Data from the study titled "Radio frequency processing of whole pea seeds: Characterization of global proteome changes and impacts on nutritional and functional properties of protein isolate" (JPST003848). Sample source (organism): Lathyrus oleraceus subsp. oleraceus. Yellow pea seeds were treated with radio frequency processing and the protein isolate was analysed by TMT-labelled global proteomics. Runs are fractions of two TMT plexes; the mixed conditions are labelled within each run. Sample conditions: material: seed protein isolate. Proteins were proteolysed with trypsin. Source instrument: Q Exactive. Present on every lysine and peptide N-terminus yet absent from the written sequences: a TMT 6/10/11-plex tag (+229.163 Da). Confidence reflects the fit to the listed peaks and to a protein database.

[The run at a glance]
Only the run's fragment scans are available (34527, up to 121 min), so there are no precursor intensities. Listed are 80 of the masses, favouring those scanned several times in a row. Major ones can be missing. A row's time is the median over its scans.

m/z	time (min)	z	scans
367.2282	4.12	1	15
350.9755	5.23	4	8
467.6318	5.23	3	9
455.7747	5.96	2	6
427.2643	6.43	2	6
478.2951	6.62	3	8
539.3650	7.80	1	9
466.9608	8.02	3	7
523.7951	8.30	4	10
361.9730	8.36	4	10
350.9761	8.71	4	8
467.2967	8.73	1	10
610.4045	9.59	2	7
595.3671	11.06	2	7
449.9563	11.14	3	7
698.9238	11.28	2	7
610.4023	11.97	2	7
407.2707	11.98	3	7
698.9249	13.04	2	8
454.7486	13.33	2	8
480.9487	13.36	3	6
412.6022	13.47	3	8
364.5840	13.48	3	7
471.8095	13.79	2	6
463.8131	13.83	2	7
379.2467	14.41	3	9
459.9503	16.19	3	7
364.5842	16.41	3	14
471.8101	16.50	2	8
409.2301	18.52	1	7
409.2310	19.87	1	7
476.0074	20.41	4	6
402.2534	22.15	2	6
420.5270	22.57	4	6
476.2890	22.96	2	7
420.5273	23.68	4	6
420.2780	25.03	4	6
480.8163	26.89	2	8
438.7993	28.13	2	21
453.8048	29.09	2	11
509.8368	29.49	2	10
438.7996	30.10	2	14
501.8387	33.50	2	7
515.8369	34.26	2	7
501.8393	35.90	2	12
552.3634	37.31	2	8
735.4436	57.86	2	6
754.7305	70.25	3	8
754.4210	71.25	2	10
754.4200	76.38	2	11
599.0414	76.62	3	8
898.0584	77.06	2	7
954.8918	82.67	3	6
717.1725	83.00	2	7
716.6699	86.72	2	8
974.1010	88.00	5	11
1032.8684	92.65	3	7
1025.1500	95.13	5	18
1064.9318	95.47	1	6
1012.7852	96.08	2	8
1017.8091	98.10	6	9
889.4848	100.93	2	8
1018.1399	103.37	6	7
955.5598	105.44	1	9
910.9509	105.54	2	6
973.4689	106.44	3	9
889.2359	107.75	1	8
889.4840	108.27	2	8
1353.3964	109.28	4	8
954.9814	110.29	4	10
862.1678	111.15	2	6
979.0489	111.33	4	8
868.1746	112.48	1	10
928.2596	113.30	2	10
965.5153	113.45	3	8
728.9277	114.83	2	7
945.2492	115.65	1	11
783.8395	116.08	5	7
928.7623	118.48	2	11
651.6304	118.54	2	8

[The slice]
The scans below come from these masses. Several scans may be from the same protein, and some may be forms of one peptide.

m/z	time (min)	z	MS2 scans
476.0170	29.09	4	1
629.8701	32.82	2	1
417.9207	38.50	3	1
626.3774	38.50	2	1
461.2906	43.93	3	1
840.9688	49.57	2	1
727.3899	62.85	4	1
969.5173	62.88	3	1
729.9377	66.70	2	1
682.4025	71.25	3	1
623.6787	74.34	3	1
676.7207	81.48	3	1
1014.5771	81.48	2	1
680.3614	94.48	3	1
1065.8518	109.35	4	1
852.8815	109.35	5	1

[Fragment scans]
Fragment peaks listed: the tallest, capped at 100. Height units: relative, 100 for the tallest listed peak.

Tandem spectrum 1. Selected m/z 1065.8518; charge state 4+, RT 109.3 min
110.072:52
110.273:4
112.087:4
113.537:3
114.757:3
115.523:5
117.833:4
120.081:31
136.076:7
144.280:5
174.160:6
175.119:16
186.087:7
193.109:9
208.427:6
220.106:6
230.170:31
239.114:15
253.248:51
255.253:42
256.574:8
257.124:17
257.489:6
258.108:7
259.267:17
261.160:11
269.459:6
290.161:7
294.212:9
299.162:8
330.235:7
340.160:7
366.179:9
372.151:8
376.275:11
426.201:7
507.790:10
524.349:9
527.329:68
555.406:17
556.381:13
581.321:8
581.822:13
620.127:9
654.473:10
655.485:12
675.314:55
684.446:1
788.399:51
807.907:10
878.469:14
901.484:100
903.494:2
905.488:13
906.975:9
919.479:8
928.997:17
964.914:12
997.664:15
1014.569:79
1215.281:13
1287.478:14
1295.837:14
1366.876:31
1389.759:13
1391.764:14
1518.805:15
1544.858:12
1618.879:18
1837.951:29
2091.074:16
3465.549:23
Ion assignments:
110.072: immonium H
112.087: immonium R-NH3
120.081: immonium F
175.119: y1+
186.087: int. AN
230.170: cleaved tag
239.114: int. HT
257.124: int. AAN
258.108: int. AEG
261.160: int. LF
330.235: a1+
366.179: int. EVH
372.151: int. DAAN
527.329: y5+
675.314: b4+
788.399: b5+
901.484: b6+
919.479: b14-H2O++
997.664: y7+
1014.569: b7+
1295.837: y10+
1366.876: y11+
1389.759: b10+
1837.951: b14-H2O+
ID: QSDDIILFIDEVHTLIGAGAAEGAIDAANILKPALAR
Conf.: 90%
Runners-up: none in contention
Protein: Chaperone protein ClpC, chloroplastic (P35100)

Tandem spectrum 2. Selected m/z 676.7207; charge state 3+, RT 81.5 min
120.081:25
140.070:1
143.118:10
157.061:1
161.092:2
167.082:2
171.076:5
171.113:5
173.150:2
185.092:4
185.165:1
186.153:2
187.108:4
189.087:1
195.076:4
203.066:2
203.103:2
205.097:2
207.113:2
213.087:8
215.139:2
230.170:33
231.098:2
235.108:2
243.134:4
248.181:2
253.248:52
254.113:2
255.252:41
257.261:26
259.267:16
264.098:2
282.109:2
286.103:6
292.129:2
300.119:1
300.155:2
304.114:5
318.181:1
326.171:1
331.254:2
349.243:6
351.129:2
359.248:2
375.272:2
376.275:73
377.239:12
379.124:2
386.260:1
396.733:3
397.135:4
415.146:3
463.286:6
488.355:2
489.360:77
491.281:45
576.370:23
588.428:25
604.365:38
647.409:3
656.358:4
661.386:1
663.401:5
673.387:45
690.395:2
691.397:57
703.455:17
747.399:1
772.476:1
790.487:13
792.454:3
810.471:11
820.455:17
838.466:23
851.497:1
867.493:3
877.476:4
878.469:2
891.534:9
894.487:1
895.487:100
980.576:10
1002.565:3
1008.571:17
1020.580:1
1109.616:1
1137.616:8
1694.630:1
Ion assignments:
120.081: immonium F
143.118: int. GL-CO
161.092: int. TS-CO
171.076: int. TS-H2O
171.113: int. GL
189.087: int. TS
203.066: int. SD
203.103: int. ET-CO
205.097: int. FG
207.113: int. SF-CO
213.087: int. ET-H2O
215.139: int. LE-CO
230.170: cleaved tag
231.098: int. ET
235.108: int. SF
243.134: int. LE
286.103: int. TSD-H2O
292.129: int. SFG
300.155: int. GLE
304.114: int. TSD
318.181: int. FGL
349.243: a1+
359.248: y1-NH3+
376.275: y1+
377.239: b1+
463.286: a2+
489.360: y2+
491.281: b2+
576.370: a3+
588.428: y3+
604.365: b3+
663.401: a4+
673.387: b4-H2O+
691.397: b4+
703.455: y4+
772.476: y5-H2O+
790.487: y5+
810.471: a5+
820.455: b5-H2O+
838.466: b5+
867.493: a6+
877.476: b6-H2O+
878.469: b6-NH3+
891.534: y6+
895.487: b6+
980.576: a7+
1002.565: y7-H2O+
1008.571: b7+
1020.580: y7+
1109.616: a8+
1137.616: b8+
ID: FNISFGLETSDVLK
Conf.: 99%
Runners-up: none in contention
Protein: Serpin domain-containing protein (KIW84_051541, A0A9D4WMC9)

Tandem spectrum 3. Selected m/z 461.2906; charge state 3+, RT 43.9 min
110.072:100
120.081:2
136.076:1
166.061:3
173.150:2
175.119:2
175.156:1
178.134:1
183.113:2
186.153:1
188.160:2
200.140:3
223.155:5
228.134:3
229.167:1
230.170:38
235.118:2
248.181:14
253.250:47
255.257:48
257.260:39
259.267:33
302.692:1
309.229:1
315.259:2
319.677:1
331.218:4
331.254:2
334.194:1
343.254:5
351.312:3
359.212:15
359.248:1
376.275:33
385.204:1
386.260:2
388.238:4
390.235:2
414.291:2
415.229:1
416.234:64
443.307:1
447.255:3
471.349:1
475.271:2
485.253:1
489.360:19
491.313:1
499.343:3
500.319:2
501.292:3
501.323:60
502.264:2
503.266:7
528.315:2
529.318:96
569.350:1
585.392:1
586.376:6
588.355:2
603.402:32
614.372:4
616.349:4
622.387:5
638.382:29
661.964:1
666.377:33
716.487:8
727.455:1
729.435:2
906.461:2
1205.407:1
Ion assignments:
110.072: immonium H
200.140: int. IN-CO
228.134: int. IN
230.170: cleaved tag
331.218: a1+
359.212: b1+
359.248: y1-NH3+
376.275: y1+
388.238: a2+
390.235: b5++
416.234: b2+
447.255: b6++
471.349: y2-H2O+
489.360: y2+
501.323: a3+
529.318: b3+
585.392: y3-H2O+
586.376: y3-NH3+
603.402: y3+
638.382: a4+
666.377: b4+
716.487: y4+
ID: EGIHINLK
Conf.: 99%
Runners-up: none in contention
Protein: Carboxypeptidase (KIW84_064906, A0A9D4WDI8)

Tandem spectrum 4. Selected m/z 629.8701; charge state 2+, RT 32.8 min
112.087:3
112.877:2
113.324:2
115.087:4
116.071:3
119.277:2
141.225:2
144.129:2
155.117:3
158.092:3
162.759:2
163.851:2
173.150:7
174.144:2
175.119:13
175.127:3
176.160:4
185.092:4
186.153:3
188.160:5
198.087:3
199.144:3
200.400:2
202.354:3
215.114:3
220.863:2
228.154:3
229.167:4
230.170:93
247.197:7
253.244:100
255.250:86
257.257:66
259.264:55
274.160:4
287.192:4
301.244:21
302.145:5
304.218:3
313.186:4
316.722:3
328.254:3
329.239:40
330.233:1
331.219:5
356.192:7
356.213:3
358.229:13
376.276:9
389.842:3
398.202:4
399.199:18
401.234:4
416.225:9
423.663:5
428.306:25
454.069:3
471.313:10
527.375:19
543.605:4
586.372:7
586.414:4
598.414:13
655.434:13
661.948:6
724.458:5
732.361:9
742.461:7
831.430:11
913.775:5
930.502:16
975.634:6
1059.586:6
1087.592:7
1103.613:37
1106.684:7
Ion assignments:
112.087: immonium R-NH3
158.092: y1-NH3+
175.119: y1+
215.114: y2-NH3+
230.170: cleaved tag
301.244: a1+
302.145: y3-NH3+
329.239: b1+
399.199: y4-NH3+
416.225: y4+
428.306: b2+
527.375: b3+
598.414: b4+
655.434: b5+
724.458: b6-H2O+
732.361: y8+
742.461: b6+
831.430: y9+
930.502: y10+
ID: VVVAGSTPSGR
Conf.: 99%
Runners-up: none in contention
Protein: Calcium-dependent phosphotriesterase superfamily protein (KIW84_064410, A0A9D4WA56)

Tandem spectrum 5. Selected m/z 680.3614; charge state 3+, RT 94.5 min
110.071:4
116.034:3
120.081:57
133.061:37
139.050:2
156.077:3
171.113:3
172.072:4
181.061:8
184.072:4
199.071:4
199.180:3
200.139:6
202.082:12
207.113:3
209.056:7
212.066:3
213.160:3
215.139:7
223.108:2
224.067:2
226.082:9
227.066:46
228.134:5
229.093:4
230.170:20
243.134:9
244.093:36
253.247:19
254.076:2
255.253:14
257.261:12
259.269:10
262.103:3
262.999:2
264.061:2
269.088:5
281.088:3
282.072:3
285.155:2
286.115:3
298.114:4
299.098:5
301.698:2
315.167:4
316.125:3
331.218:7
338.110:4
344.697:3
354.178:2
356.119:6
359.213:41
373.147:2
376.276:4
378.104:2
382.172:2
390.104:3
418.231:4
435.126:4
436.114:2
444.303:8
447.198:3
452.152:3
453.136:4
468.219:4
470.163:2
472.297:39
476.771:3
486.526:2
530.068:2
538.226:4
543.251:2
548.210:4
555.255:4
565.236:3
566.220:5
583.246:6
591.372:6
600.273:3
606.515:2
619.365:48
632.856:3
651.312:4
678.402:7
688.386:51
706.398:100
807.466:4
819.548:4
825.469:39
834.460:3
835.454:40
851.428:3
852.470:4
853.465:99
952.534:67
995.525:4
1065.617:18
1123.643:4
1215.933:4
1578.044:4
Ion assignments:
116.034: y1-NH3+
120.081: immonium F
133.061: y1+
171.113: int. LG
172.072: int. GN
184.072: int. NS-H2O
200.139: int. NI-CO
202.082: int. NS
213.160: int. VL
215.139: int. IE-CO
228.134: int. NI
229.093: int. NN
230.170: cleaved tag
243.134: int. IE
244.093: y2-H2O+
262.103: y2+
285.155: int. LGN
286.115: int. GNN
298.114: int. NNS-H2O
315.167: int. SNI
316.125: int. NNS
331.218: a1+
359.213: b1+
373.147: int. GNNS
444.303: a2+
472.297: b2+
591.372: a3+
619.365: b3+
678.402: a4+
688.386: b4-H2O+
706.398: b4+
825.469: a5+
835.454: b5-H2O+
853.465: b5+
952.534: b6+
1065.617: b7+
ID: EIFSFVLGNNSNIIEN
Conf.: 99%
Runners-up: none in contention
Protein: RNA ligase/cyclic nucleotide phosphodiesterase (KIW84_011535, A0A9D5GV74)

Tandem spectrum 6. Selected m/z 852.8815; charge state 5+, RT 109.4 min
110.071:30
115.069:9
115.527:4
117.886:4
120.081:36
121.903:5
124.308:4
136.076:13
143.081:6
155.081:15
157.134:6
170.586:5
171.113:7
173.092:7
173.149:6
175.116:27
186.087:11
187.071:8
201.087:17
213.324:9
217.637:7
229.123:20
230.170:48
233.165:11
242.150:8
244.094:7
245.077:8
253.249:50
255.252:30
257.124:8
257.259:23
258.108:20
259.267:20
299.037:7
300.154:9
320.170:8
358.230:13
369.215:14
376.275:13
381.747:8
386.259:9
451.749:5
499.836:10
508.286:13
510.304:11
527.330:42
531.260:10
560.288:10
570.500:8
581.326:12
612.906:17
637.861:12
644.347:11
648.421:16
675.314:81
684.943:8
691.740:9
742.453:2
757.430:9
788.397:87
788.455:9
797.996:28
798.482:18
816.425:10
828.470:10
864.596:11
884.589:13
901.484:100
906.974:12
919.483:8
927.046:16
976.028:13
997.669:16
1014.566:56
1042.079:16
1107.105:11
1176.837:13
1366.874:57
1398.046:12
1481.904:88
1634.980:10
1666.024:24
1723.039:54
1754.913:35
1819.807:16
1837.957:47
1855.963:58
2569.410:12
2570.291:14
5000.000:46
Same neutral mass as scan 1, at another charge and at about the same time. Shared peaks include that scan's b4+, b5+, b6+, b7+, y1+, y5+, y7+ and y11+.
Ion assignments:
110.071: immonium H
115.069: y2-NH3++
120.081: immonium F
143.081: int. AA
171.113: int. IG
173.092: int. AE-CO
175.116: y1+
186.087: int. AN
187.071: int. EG
201.087: int. AE
230.170: cleaved tag
242.150: int. IGA
245.077: int. DE
257.124: int. AAN
258.108: int. AEG
300.154: int. AID
358.230: b1+
510.304: y5-NH3+
527.330: y5+
560.288: b3+
612.906: y9++
648.421: y10++
675.314: b4+
788.397: b5+
797.996: y13++
884.589: y6+
901.484: b6+
919.483: b14-H2O++
976.028: b15-H2O++
997.669: y7+
1014.566: b7+
1366.874: y11+
1481.904: y12+
1666.024: y14+
1723.039: y15+
1754.913: b13+
1837.957: b14-H2O+
1855.963: b14+
ID: QSDDIILFIDEVHTLIGAGAAEGAIDAANILKPALAR
Conf.: 99%
Runners-up: none in contention
Protein: Chaperone protein ClpC, chloroplastic (P35100)

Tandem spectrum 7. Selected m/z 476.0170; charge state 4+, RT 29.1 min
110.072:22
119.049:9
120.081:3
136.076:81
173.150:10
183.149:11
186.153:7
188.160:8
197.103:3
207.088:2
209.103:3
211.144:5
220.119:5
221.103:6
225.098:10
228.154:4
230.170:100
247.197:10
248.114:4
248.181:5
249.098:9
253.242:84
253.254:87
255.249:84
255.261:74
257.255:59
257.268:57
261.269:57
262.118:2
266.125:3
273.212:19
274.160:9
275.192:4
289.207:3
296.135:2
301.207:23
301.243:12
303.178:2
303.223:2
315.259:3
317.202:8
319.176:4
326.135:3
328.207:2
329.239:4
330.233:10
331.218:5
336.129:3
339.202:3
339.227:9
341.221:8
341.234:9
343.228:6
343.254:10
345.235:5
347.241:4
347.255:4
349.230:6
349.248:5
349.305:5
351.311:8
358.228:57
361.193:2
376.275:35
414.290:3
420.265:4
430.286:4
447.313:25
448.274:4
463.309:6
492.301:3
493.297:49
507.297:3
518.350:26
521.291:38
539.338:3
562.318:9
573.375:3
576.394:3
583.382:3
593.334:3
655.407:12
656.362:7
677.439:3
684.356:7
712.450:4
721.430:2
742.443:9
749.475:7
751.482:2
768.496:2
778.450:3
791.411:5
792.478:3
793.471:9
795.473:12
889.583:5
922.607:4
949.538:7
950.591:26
Ion assignments:
110.072: immonium H
136.076: immonium Y
230.170: cleaved tag
273.212: a1+
296.135: int. SHA
301.207: b1+
328.207: y4++
330.233: a2+
339.202: int. PIQ
358.228: b2+
376.275: y1+
430.286: y2-NH3+
447.313: y2+
493.297: a3+
518.350: y3+
521.291: b3+
655.407: y4+
656.362: a4+
684.356: b4+
742.443: y5+
ID: AGYYPIQHSHAAK
Conf.: 99%
Runners-up: none in contention
Protein: Carboxypeptidase (KIW84_064906, A0A9D4WDI8)

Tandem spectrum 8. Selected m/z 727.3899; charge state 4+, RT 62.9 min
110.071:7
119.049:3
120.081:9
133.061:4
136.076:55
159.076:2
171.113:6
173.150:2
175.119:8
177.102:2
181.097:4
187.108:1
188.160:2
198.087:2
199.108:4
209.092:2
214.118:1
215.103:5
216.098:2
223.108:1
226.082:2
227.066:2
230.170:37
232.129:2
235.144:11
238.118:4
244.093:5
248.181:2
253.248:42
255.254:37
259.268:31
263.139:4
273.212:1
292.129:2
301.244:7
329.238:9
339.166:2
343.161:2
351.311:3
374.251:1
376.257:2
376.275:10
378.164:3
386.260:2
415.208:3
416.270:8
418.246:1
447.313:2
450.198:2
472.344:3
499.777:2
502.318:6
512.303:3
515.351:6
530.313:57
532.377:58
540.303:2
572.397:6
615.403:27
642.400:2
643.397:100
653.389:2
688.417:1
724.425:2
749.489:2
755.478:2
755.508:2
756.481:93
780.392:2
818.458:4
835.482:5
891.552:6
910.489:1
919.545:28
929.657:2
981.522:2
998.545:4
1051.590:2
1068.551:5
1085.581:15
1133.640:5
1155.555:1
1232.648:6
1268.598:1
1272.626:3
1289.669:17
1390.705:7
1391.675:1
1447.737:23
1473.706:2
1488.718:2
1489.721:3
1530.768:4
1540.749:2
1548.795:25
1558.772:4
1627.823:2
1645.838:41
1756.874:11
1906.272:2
Ion assignments:
120.081: immonium F
136.076: immonium Y
159.076: int. TG
171.113: int. PT-CO
175.119: y1+
181.097: int. PT-H2O
187.108: int. VD-CO
198.087: int. GTG-H2O
199.108: int. PT
215.103: int. VD
216.098: int. GTG
230.170: cleaved tag
235.144: int. YV-CO
244.093: int. DQ
263.139: int. YV
292.129: int. GFS
301.244: a1+
329.238: b1+
343.161: int. VDQ
378.164: int. YVD
416.270: b2+
418.246: y5++
499.777: y6++
502.318: a3+
512.303: b3-H2O+
515.351: y2-NH3+
530.313: b3+
532.377: y2+
615.403: a4+
643.397: b4+
756.481: b5+
818.458: y5-NH3+
835.482: y5+
891.552: a6+
919.545: b6+
981.522: y6-NH3+
998.545: y6+
1068.551: y7-NH3+
1085.581: y7+
1133.640: b8+
1232.648: y8+
1289.669: y9+
1390.705: y10+
1447.737: y11+
1530.768: y12-H2O+
1548.795: y12+
1627.823: y13-H2O+
1645.838: y13+
1756.874: y14-NH3+
ID: VSNLLYVDQPTGTGFSYSTDKR
Conf.: 99%
Runners-up: none in contention
Protein: Carboxypeptidase (KIW84_064906, A0A9D4WDI8)

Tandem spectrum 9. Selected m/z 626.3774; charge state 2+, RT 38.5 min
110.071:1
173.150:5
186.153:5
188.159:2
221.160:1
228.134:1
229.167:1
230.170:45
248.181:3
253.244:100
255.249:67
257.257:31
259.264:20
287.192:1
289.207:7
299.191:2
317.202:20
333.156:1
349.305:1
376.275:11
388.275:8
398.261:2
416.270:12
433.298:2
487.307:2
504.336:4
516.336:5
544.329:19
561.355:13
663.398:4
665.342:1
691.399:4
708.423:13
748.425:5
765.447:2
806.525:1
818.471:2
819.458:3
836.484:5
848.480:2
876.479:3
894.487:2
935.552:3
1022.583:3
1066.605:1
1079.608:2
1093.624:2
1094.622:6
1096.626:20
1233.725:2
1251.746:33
Ion assignments:
230.170: cleaved tag
289.207: a1+
317.202: b1+
333.156: int. QFG
376.275: y1+
388.275: a2+
398.261: b2-H2O+
416.270: b2+
487.307: y2-NH3+
504.336: y2+
516.336: a3+
544.329: b3+
561.355: y3+
663.398: a4+
691.399: b4+
708.423: y4+
748.425: b5+
819.458: y5-NH3+
836.484: y5+
848.480: a6+
876.479: b6+
935.552: y6+
1251.746: parent+
ID: SVQFGQK
Conf.: 99%
Runners-up: none in contention
Protein: 40S ribosomal protein S4 (KIW84_021041, A0A9D4YCE0)

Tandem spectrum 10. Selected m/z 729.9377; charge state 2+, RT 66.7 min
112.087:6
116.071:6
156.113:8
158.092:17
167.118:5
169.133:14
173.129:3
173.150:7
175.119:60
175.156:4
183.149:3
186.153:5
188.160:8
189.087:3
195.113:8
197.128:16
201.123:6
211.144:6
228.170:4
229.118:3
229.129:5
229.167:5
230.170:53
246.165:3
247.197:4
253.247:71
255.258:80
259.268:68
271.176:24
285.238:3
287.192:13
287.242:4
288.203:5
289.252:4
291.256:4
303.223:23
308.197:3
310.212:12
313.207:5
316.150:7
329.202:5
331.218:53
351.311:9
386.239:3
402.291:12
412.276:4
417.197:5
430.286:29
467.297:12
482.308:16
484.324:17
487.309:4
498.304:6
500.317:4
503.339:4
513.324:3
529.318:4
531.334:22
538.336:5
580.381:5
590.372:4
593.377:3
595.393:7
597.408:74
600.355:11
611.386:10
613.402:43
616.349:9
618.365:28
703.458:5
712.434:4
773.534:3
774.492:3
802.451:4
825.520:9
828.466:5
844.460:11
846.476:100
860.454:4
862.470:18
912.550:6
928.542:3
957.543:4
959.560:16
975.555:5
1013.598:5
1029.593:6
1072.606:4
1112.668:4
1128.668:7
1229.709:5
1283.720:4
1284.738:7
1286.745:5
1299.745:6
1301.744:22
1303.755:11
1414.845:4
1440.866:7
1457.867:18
Ion assignments:
112.087: immonium R-NH3
158.092: y1-NH3+
175.119: y1+
230.170: cleaved tag
271.176: y2-NH3+
288.203: y2+
303.223: a1+
331.218: b1+
467.297: y4-NH3+
484.324: y4+
957.543: b6-H2O+
975.555: b6+
1072.606: b7+
1128.668: y9+
1284.738: b9+
ID: TIRYPDPVIR
Conf.: 50%
Runners-up: none in contention
Protein: 40S ribosomal protein S4 (KIW84_021041, A0A9D4YCE0), if the peptide is right

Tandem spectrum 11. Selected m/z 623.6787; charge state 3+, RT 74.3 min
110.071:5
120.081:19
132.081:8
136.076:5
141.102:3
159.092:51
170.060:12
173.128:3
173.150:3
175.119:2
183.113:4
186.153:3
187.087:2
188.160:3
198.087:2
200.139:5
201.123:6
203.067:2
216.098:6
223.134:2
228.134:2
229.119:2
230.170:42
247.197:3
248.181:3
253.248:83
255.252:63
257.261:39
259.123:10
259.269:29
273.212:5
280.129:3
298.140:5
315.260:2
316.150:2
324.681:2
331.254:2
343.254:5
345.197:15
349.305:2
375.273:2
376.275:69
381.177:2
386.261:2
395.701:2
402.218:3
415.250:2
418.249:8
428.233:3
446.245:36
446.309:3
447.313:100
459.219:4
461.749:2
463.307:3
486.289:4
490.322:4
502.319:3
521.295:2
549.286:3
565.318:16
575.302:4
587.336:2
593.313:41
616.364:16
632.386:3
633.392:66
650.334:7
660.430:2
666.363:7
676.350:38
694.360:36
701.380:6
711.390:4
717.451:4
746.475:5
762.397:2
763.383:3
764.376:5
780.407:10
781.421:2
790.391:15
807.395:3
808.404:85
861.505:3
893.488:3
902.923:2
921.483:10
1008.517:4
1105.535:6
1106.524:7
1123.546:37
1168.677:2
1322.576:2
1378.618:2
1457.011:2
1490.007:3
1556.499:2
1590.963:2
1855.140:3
Ion assignments:
120.081: immonium F
159.092: immonium W
173.128: int. LS-CO
183.113: int. LS-H2O
198.087: int. TN-H2O
200.139: int. NL-CO
201.123: int. LS
203.067: int. SD
216.098: int. TN
228.134: int. NL
229.119: int. DI
230.170: cleaved tag
298.140: int. LSD-H2O
316.150: int. LSD
345.197: b1+
376.275: y1+
418.249: a2+
428.233: b2-H2O+
446.245: b2+
447.313: y2+
565.318: a3+
575.302: b3-H2O+
593.313: b3+
616.364: y3-NH3+
633.392: y3+
666.363: a4+
676.350: b4-H2O+
694.360: b4+
746.475: y4+
780.407: a5+
790.391: b5-H2O+
808.404: b5+
861.505: y5+
893.488: a6+
921.483: b6+
1008.517: b7+
1105.535: b8-H2O+
1106.524: b8-NH3+
1123.546: b8+
ID: DTFTNLSDIWAK
Conf.: 99%
Runners-up: none in contention
Protein: Ras- protein rabc1 (KIW84_061139, A0A9D4W255)

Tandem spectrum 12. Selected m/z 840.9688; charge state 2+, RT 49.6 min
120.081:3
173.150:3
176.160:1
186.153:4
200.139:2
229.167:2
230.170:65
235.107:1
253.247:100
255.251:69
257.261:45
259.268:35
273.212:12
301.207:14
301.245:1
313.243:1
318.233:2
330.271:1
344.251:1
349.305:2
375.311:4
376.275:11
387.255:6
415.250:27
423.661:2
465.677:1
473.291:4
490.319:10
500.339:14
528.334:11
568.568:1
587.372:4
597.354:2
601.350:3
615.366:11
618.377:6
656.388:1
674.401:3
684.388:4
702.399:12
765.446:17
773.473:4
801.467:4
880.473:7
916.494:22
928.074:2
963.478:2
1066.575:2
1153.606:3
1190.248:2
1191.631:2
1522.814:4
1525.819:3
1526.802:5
Ion assignments:
120.081: immonium F
230.170: cleaved tag
273.212: a1+
301.207: b1+
376.275: y1+
387.255: a2+
415.250: b2+
473.291: y2-NH3+
490.319: y2+
500.339: a3+
528.334: b3+
587.372: a4+
597.354: b4-H2O+
601.350: y3-NH3+
615.366: b4+
618.377: y3+
674.401: a5+
684.388: b5-H2O+
702.399: b5+
765.446: y4+
773.473: a6+
801.467: b6+
880.473: y5+
916.494: b7+
1066.575: y7+
1153.606: y8+
1191.631: b9+
ID: ANLSSVDFQNK
Conf.: 99%
Runners-up: none in contention
Protein: Serpin domain-containing protein (KIW84_051541, A0A9D4WMC9)

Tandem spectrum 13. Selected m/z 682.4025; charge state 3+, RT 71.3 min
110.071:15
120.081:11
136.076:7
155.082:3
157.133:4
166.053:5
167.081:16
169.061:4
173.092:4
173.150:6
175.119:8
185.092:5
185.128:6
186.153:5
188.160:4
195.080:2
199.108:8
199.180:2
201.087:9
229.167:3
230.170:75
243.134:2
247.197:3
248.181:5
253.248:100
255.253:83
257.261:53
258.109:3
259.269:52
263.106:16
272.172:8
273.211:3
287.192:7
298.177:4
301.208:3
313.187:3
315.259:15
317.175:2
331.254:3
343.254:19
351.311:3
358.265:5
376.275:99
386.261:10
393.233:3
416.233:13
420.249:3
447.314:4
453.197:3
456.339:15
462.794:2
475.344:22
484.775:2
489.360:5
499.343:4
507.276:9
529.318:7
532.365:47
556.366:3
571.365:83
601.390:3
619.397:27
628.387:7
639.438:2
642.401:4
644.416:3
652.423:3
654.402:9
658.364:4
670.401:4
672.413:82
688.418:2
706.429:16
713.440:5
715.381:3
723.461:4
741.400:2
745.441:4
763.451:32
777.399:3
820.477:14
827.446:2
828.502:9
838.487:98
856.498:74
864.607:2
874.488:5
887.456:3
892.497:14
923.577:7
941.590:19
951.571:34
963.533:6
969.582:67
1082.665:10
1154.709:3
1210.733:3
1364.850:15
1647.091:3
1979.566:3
Ion assignments:
157.133: int. LA-CO
167.081: int. PS-H2O
173.092: int. AE-CO
185.092: int. PS
185.128: int. LA
199.108: int. TP
201.087: int. AE
230.170: cleaved tag
258.109: int. AEG
298.177: int. PSL
315.259: a1+
343.254: b1+
358.265: y1-H2O+
376.275: y1+
456.339: b2+
475.344: y2+
532.365: y3+
571.365: b3+
601.390: y4-H2O+
619.397: y4+
644.416: a4+
654.402: b4-H2O+
672.413: b4+
688.418: y5-H2O+
706.429: y5+
745.441: y6-H2O+
763.451: y6+
828.502: a6+
838.487: b6-H2O+
856.498: b6+
874.488: y7-H2O+
892.497: y7+
941.590: a7+
951.571: b7-H2O+
963.533: y8+
969.582: b7+
1082.665: b8+
ID: ILDTPSLLAEGSSGVK
Conf.: 99%
Runners-up: none in contention
Protein: Ras- protein rabc1 (KIW84_061139, A0A9D4W255)

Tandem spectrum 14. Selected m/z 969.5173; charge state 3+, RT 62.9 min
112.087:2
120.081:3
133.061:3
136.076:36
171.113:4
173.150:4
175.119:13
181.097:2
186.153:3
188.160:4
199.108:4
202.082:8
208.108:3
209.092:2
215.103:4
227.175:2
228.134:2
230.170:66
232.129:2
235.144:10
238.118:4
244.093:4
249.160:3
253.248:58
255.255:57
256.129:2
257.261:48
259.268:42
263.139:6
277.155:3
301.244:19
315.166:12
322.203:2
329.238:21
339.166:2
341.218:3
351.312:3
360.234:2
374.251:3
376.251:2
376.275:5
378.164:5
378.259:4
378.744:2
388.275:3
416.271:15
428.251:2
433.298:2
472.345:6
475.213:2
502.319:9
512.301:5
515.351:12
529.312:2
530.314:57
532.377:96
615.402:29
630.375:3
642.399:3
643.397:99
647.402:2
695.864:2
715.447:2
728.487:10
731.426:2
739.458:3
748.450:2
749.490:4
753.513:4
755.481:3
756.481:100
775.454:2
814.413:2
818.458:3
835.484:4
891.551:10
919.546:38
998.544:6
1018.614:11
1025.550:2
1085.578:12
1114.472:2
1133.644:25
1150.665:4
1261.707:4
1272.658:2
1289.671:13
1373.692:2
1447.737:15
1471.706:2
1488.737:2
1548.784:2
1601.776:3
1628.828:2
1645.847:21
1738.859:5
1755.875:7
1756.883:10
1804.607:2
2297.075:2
Same neutral mass as scan 8, at another charge and at about the same time. The peaks in common include that scan's y2+, y5+, y6+, y7+, y9+, y11+, y12+ and y13+.
Ion assignments:
112.087: immonium R-NH3
120.081: immonium F
136.076: immonium Y
171.113: int. PT-CO
175.119: y1+
181.097: int. PT-H2O
199.108: int. PT
202.082: int. SN
215.103: int. VD
227.175: int. LL
228.134: int. NL
230.170: cleaved tag
235.144: int. YV-CO
238.118: int. PTG-H2O
244.093: int. DQ
249.160: int. LY-CO
256.129: int. PTG
263.139: int. YV
277.155: int. LY
301.244: a1+
315.166: int. SNL
329.238: b1+
341.218: int. NLL
378.164: int. YVD
388.275: a2+
416.271: b2+
428.251: int. SNLL
502.319: a3+
512.301: b3-H2O+
515.351: y2-NH3+
530.314: b3+
532.377: y2+
615.402: a4+
630.375: y3-NH3+
643.397: b4+
647.402: y3+
695.864: y10++
728.487: a5+
731.426: y4-NH3+
739.458: b5-NH3+
748.450: y4+
756.481: b5+
814.413: y13-H2O++
818.458: y5-NH3+
835.484: y5+
891.551: a6+
919.546: b6+
998.544: y6+
1018.614: b7+
1085.578: y7+
1133.644: b8+
1261.707: b9+
1289.671: y9+
1373.692: y10-NH3+
1447.737: y11+
1548.784: y12+
1645.847: y13+
1755.875: y14-H2O+
1756.883: y14-NH3+
ID: VSNLLYVDQPTGTGFSYSTDKR
Conf.: 99%
Runners-up: none in contention
Protein: Carboxypeptidase (KIW84_064906, A0A9D4WDI8)

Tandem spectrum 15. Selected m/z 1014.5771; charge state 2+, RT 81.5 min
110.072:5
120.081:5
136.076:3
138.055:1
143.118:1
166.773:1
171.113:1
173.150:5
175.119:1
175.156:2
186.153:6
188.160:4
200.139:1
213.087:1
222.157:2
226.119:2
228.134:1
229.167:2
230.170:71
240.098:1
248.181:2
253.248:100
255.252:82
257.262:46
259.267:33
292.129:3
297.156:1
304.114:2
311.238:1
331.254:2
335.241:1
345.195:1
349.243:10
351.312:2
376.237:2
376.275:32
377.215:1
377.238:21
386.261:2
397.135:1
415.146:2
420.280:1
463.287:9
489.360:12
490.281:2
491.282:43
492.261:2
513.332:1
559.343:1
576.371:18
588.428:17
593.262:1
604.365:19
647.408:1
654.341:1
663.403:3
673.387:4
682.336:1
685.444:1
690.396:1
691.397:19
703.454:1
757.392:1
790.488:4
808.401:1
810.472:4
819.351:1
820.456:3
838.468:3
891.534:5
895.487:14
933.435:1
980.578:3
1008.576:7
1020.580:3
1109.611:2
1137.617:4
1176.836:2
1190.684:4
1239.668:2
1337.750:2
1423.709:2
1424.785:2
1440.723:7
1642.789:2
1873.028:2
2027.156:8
The same neutral mass as scan 2, in a different charge state and at about the same time. The peaks in common include that scan's b8+, y1+, y2+, y3+, y4+, y5+, y6+ and y7+.
Ion assignments:
120.081: immonium F
230.170: cleaved tag
292.129: int. SFG
304.114: int. TSD
349.243: a1+
376.275: y1+
377.238: b1+
463.287: a2+
489.360: y2+
491.282: b2+
576.371: a3+
588.428: y3+
604.365: b3+
663.403: a4+
673.387: b4-H2O+
685.444: y4-H2O+
691.397: b4+
703.454: y4+
790.488: y5+
810.472: a5+
820.456: b5-H2O+
838.468: b5+
891.534: y6+
895.487: b6+
980.578: a7+
1008.576: b7+
1020.580: y7+
1137.617: b8+
1190.684: y9+
1337.750: y10+
1424.785: y11+
1440.723: b11+
ID: FNISFGLETSDVLK
Conf.: 99%
Runners-up: none in contention
Protein: Serpin domain-containing protein (KIW84_051541, A0A9D4WMC9)

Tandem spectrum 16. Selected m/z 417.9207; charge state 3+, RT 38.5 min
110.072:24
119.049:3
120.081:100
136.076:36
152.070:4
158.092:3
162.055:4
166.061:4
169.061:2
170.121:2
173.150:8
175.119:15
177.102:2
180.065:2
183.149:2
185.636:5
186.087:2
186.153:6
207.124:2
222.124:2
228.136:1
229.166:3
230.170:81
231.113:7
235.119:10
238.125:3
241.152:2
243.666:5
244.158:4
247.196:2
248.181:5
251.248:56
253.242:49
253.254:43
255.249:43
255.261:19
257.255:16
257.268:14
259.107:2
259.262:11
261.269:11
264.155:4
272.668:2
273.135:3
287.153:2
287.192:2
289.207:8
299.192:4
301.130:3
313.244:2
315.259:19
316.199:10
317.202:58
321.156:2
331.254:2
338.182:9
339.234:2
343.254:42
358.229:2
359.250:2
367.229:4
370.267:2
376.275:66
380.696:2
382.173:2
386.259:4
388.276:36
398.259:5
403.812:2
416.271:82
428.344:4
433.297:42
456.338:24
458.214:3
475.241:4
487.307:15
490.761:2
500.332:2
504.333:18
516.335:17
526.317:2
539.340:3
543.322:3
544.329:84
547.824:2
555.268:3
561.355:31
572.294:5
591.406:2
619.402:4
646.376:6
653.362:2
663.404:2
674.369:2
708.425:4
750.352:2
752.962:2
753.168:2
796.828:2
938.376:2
Same neutral mass as scan 9, at another charge and at about the same time. The peaks in common include that scan's b1+, b2+, b3+, y1+, y2+, y3+ and y4+.
Ion assignments:
120.081: immonium F
158.092: int. GQ-CO
186.087: int. GQ
228.136: int. VQ
230.170: cleaved tag
244.158: y2-NH3++
272.668: y3-NH3++
289.207: a1+
317.202: b1+
359.250: y1-NH3+
376.275: y1+
388.276: a2+
398.259: b2-H2O+
416.271: b2+
487.307: y2-NH3+
504.333: y2+
516.335: a3+
526.317: b3-H2O+
544.329: b3+
561.355: y3+
674.369: b4-NH3+
708.425: y4+
ID: SVQFGQK
Conf.: 98%
Runners-up: none in contention
Protein: 40S ribosomal protein S4 (KIW84_021041, A0A9D4YCE0)

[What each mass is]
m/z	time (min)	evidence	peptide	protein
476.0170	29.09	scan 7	AGYYPIQHSHAAK	Carboxypeptidase (A0A9D4WDI8)
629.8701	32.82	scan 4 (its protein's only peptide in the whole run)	VVVAGSTPSGR	Calcium-dependent phosphotriesterase superfamily protein (A0A9D4WA56) (rests on one peptide)
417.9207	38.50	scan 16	SVQFGQK	40S ribosomal protein S4 (A0A9D4YCE0)
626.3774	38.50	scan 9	SVQFGQK	40S ribosomal protein S4 (A0A9D4YCE0)
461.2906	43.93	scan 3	EGIHINLK	Carboxypeptidase (A0A9D4WDI8)
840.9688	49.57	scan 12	ANLSSVDFQNK	Serpin domain-containing protein (A0A9D4WMC9)
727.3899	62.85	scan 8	VSNLLYVDQPTGTGFSYSTDKR	Carboxypeptidase (A0A9D4WDI8)
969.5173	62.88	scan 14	VSNLLYVDQPTGTGFSYSTDKR	Carboxypeptidase (A0A9D4WDI8)
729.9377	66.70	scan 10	TIRYPDPVIR (only a guess)	40S ribosomal protein S4 (A0A9D4YCE0), if the peptide is right
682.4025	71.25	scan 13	ILDTPSLLAEGSSGVK	Ras- protein rabc1 (A0A9D4W255)
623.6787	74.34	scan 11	DTFTNLSDIWAK	Ras- protein rabc1 (A0A9D4W255)
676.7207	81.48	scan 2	FNISFGLETSDVLK	Serpin domain-containing protein (A0A9D4WMC9)
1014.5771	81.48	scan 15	FNISFGLETSDVLK	Serpin domain-containing protein (A0A9D4WMC9)
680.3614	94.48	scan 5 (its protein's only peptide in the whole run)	EIFSFVLGNNSNIIEN	RNA ligase/cyclic nucleotide phosphodiesterase (A0A9D5GV74) (rests on one peptide)
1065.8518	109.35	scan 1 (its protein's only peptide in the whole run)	QSDDIILFIDEVHTLIGAGAAEGAIDAANILKPALAR	Chaperone protein ClpC, chloroplastic (P35100) (rests on one peptide)
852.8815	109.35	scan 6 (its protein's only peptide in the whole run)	QSDDIILFIDEVHTLIGAGAAEGAIDAANILKPALAR	Chaperone protein ClpC, chloroplastic (P35100) (rests on one peptide)

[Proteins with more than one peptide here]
- Scans 2, 12 and 15: 2 peptides of Serpin domain-containing protein (KIW84_051541, A0A9D4WMC9). These scans cover residues 121-131 and 281-294 of its 390 residues.
- Scans 3, 7, 8 and 14: 3 peptides of Carboxypeptidase (KIW84_064906, A0A9D4WDI8). These scans cover residues 92-104, 161-182 and 241-248 of its 502 residues.
- Scans 11 and 13: 2 peptides of Ras- protein rabc1 (KIW84_061139, A0A9D4W255). These scans cover residues 101-112 and 178-193 of its 214 residues.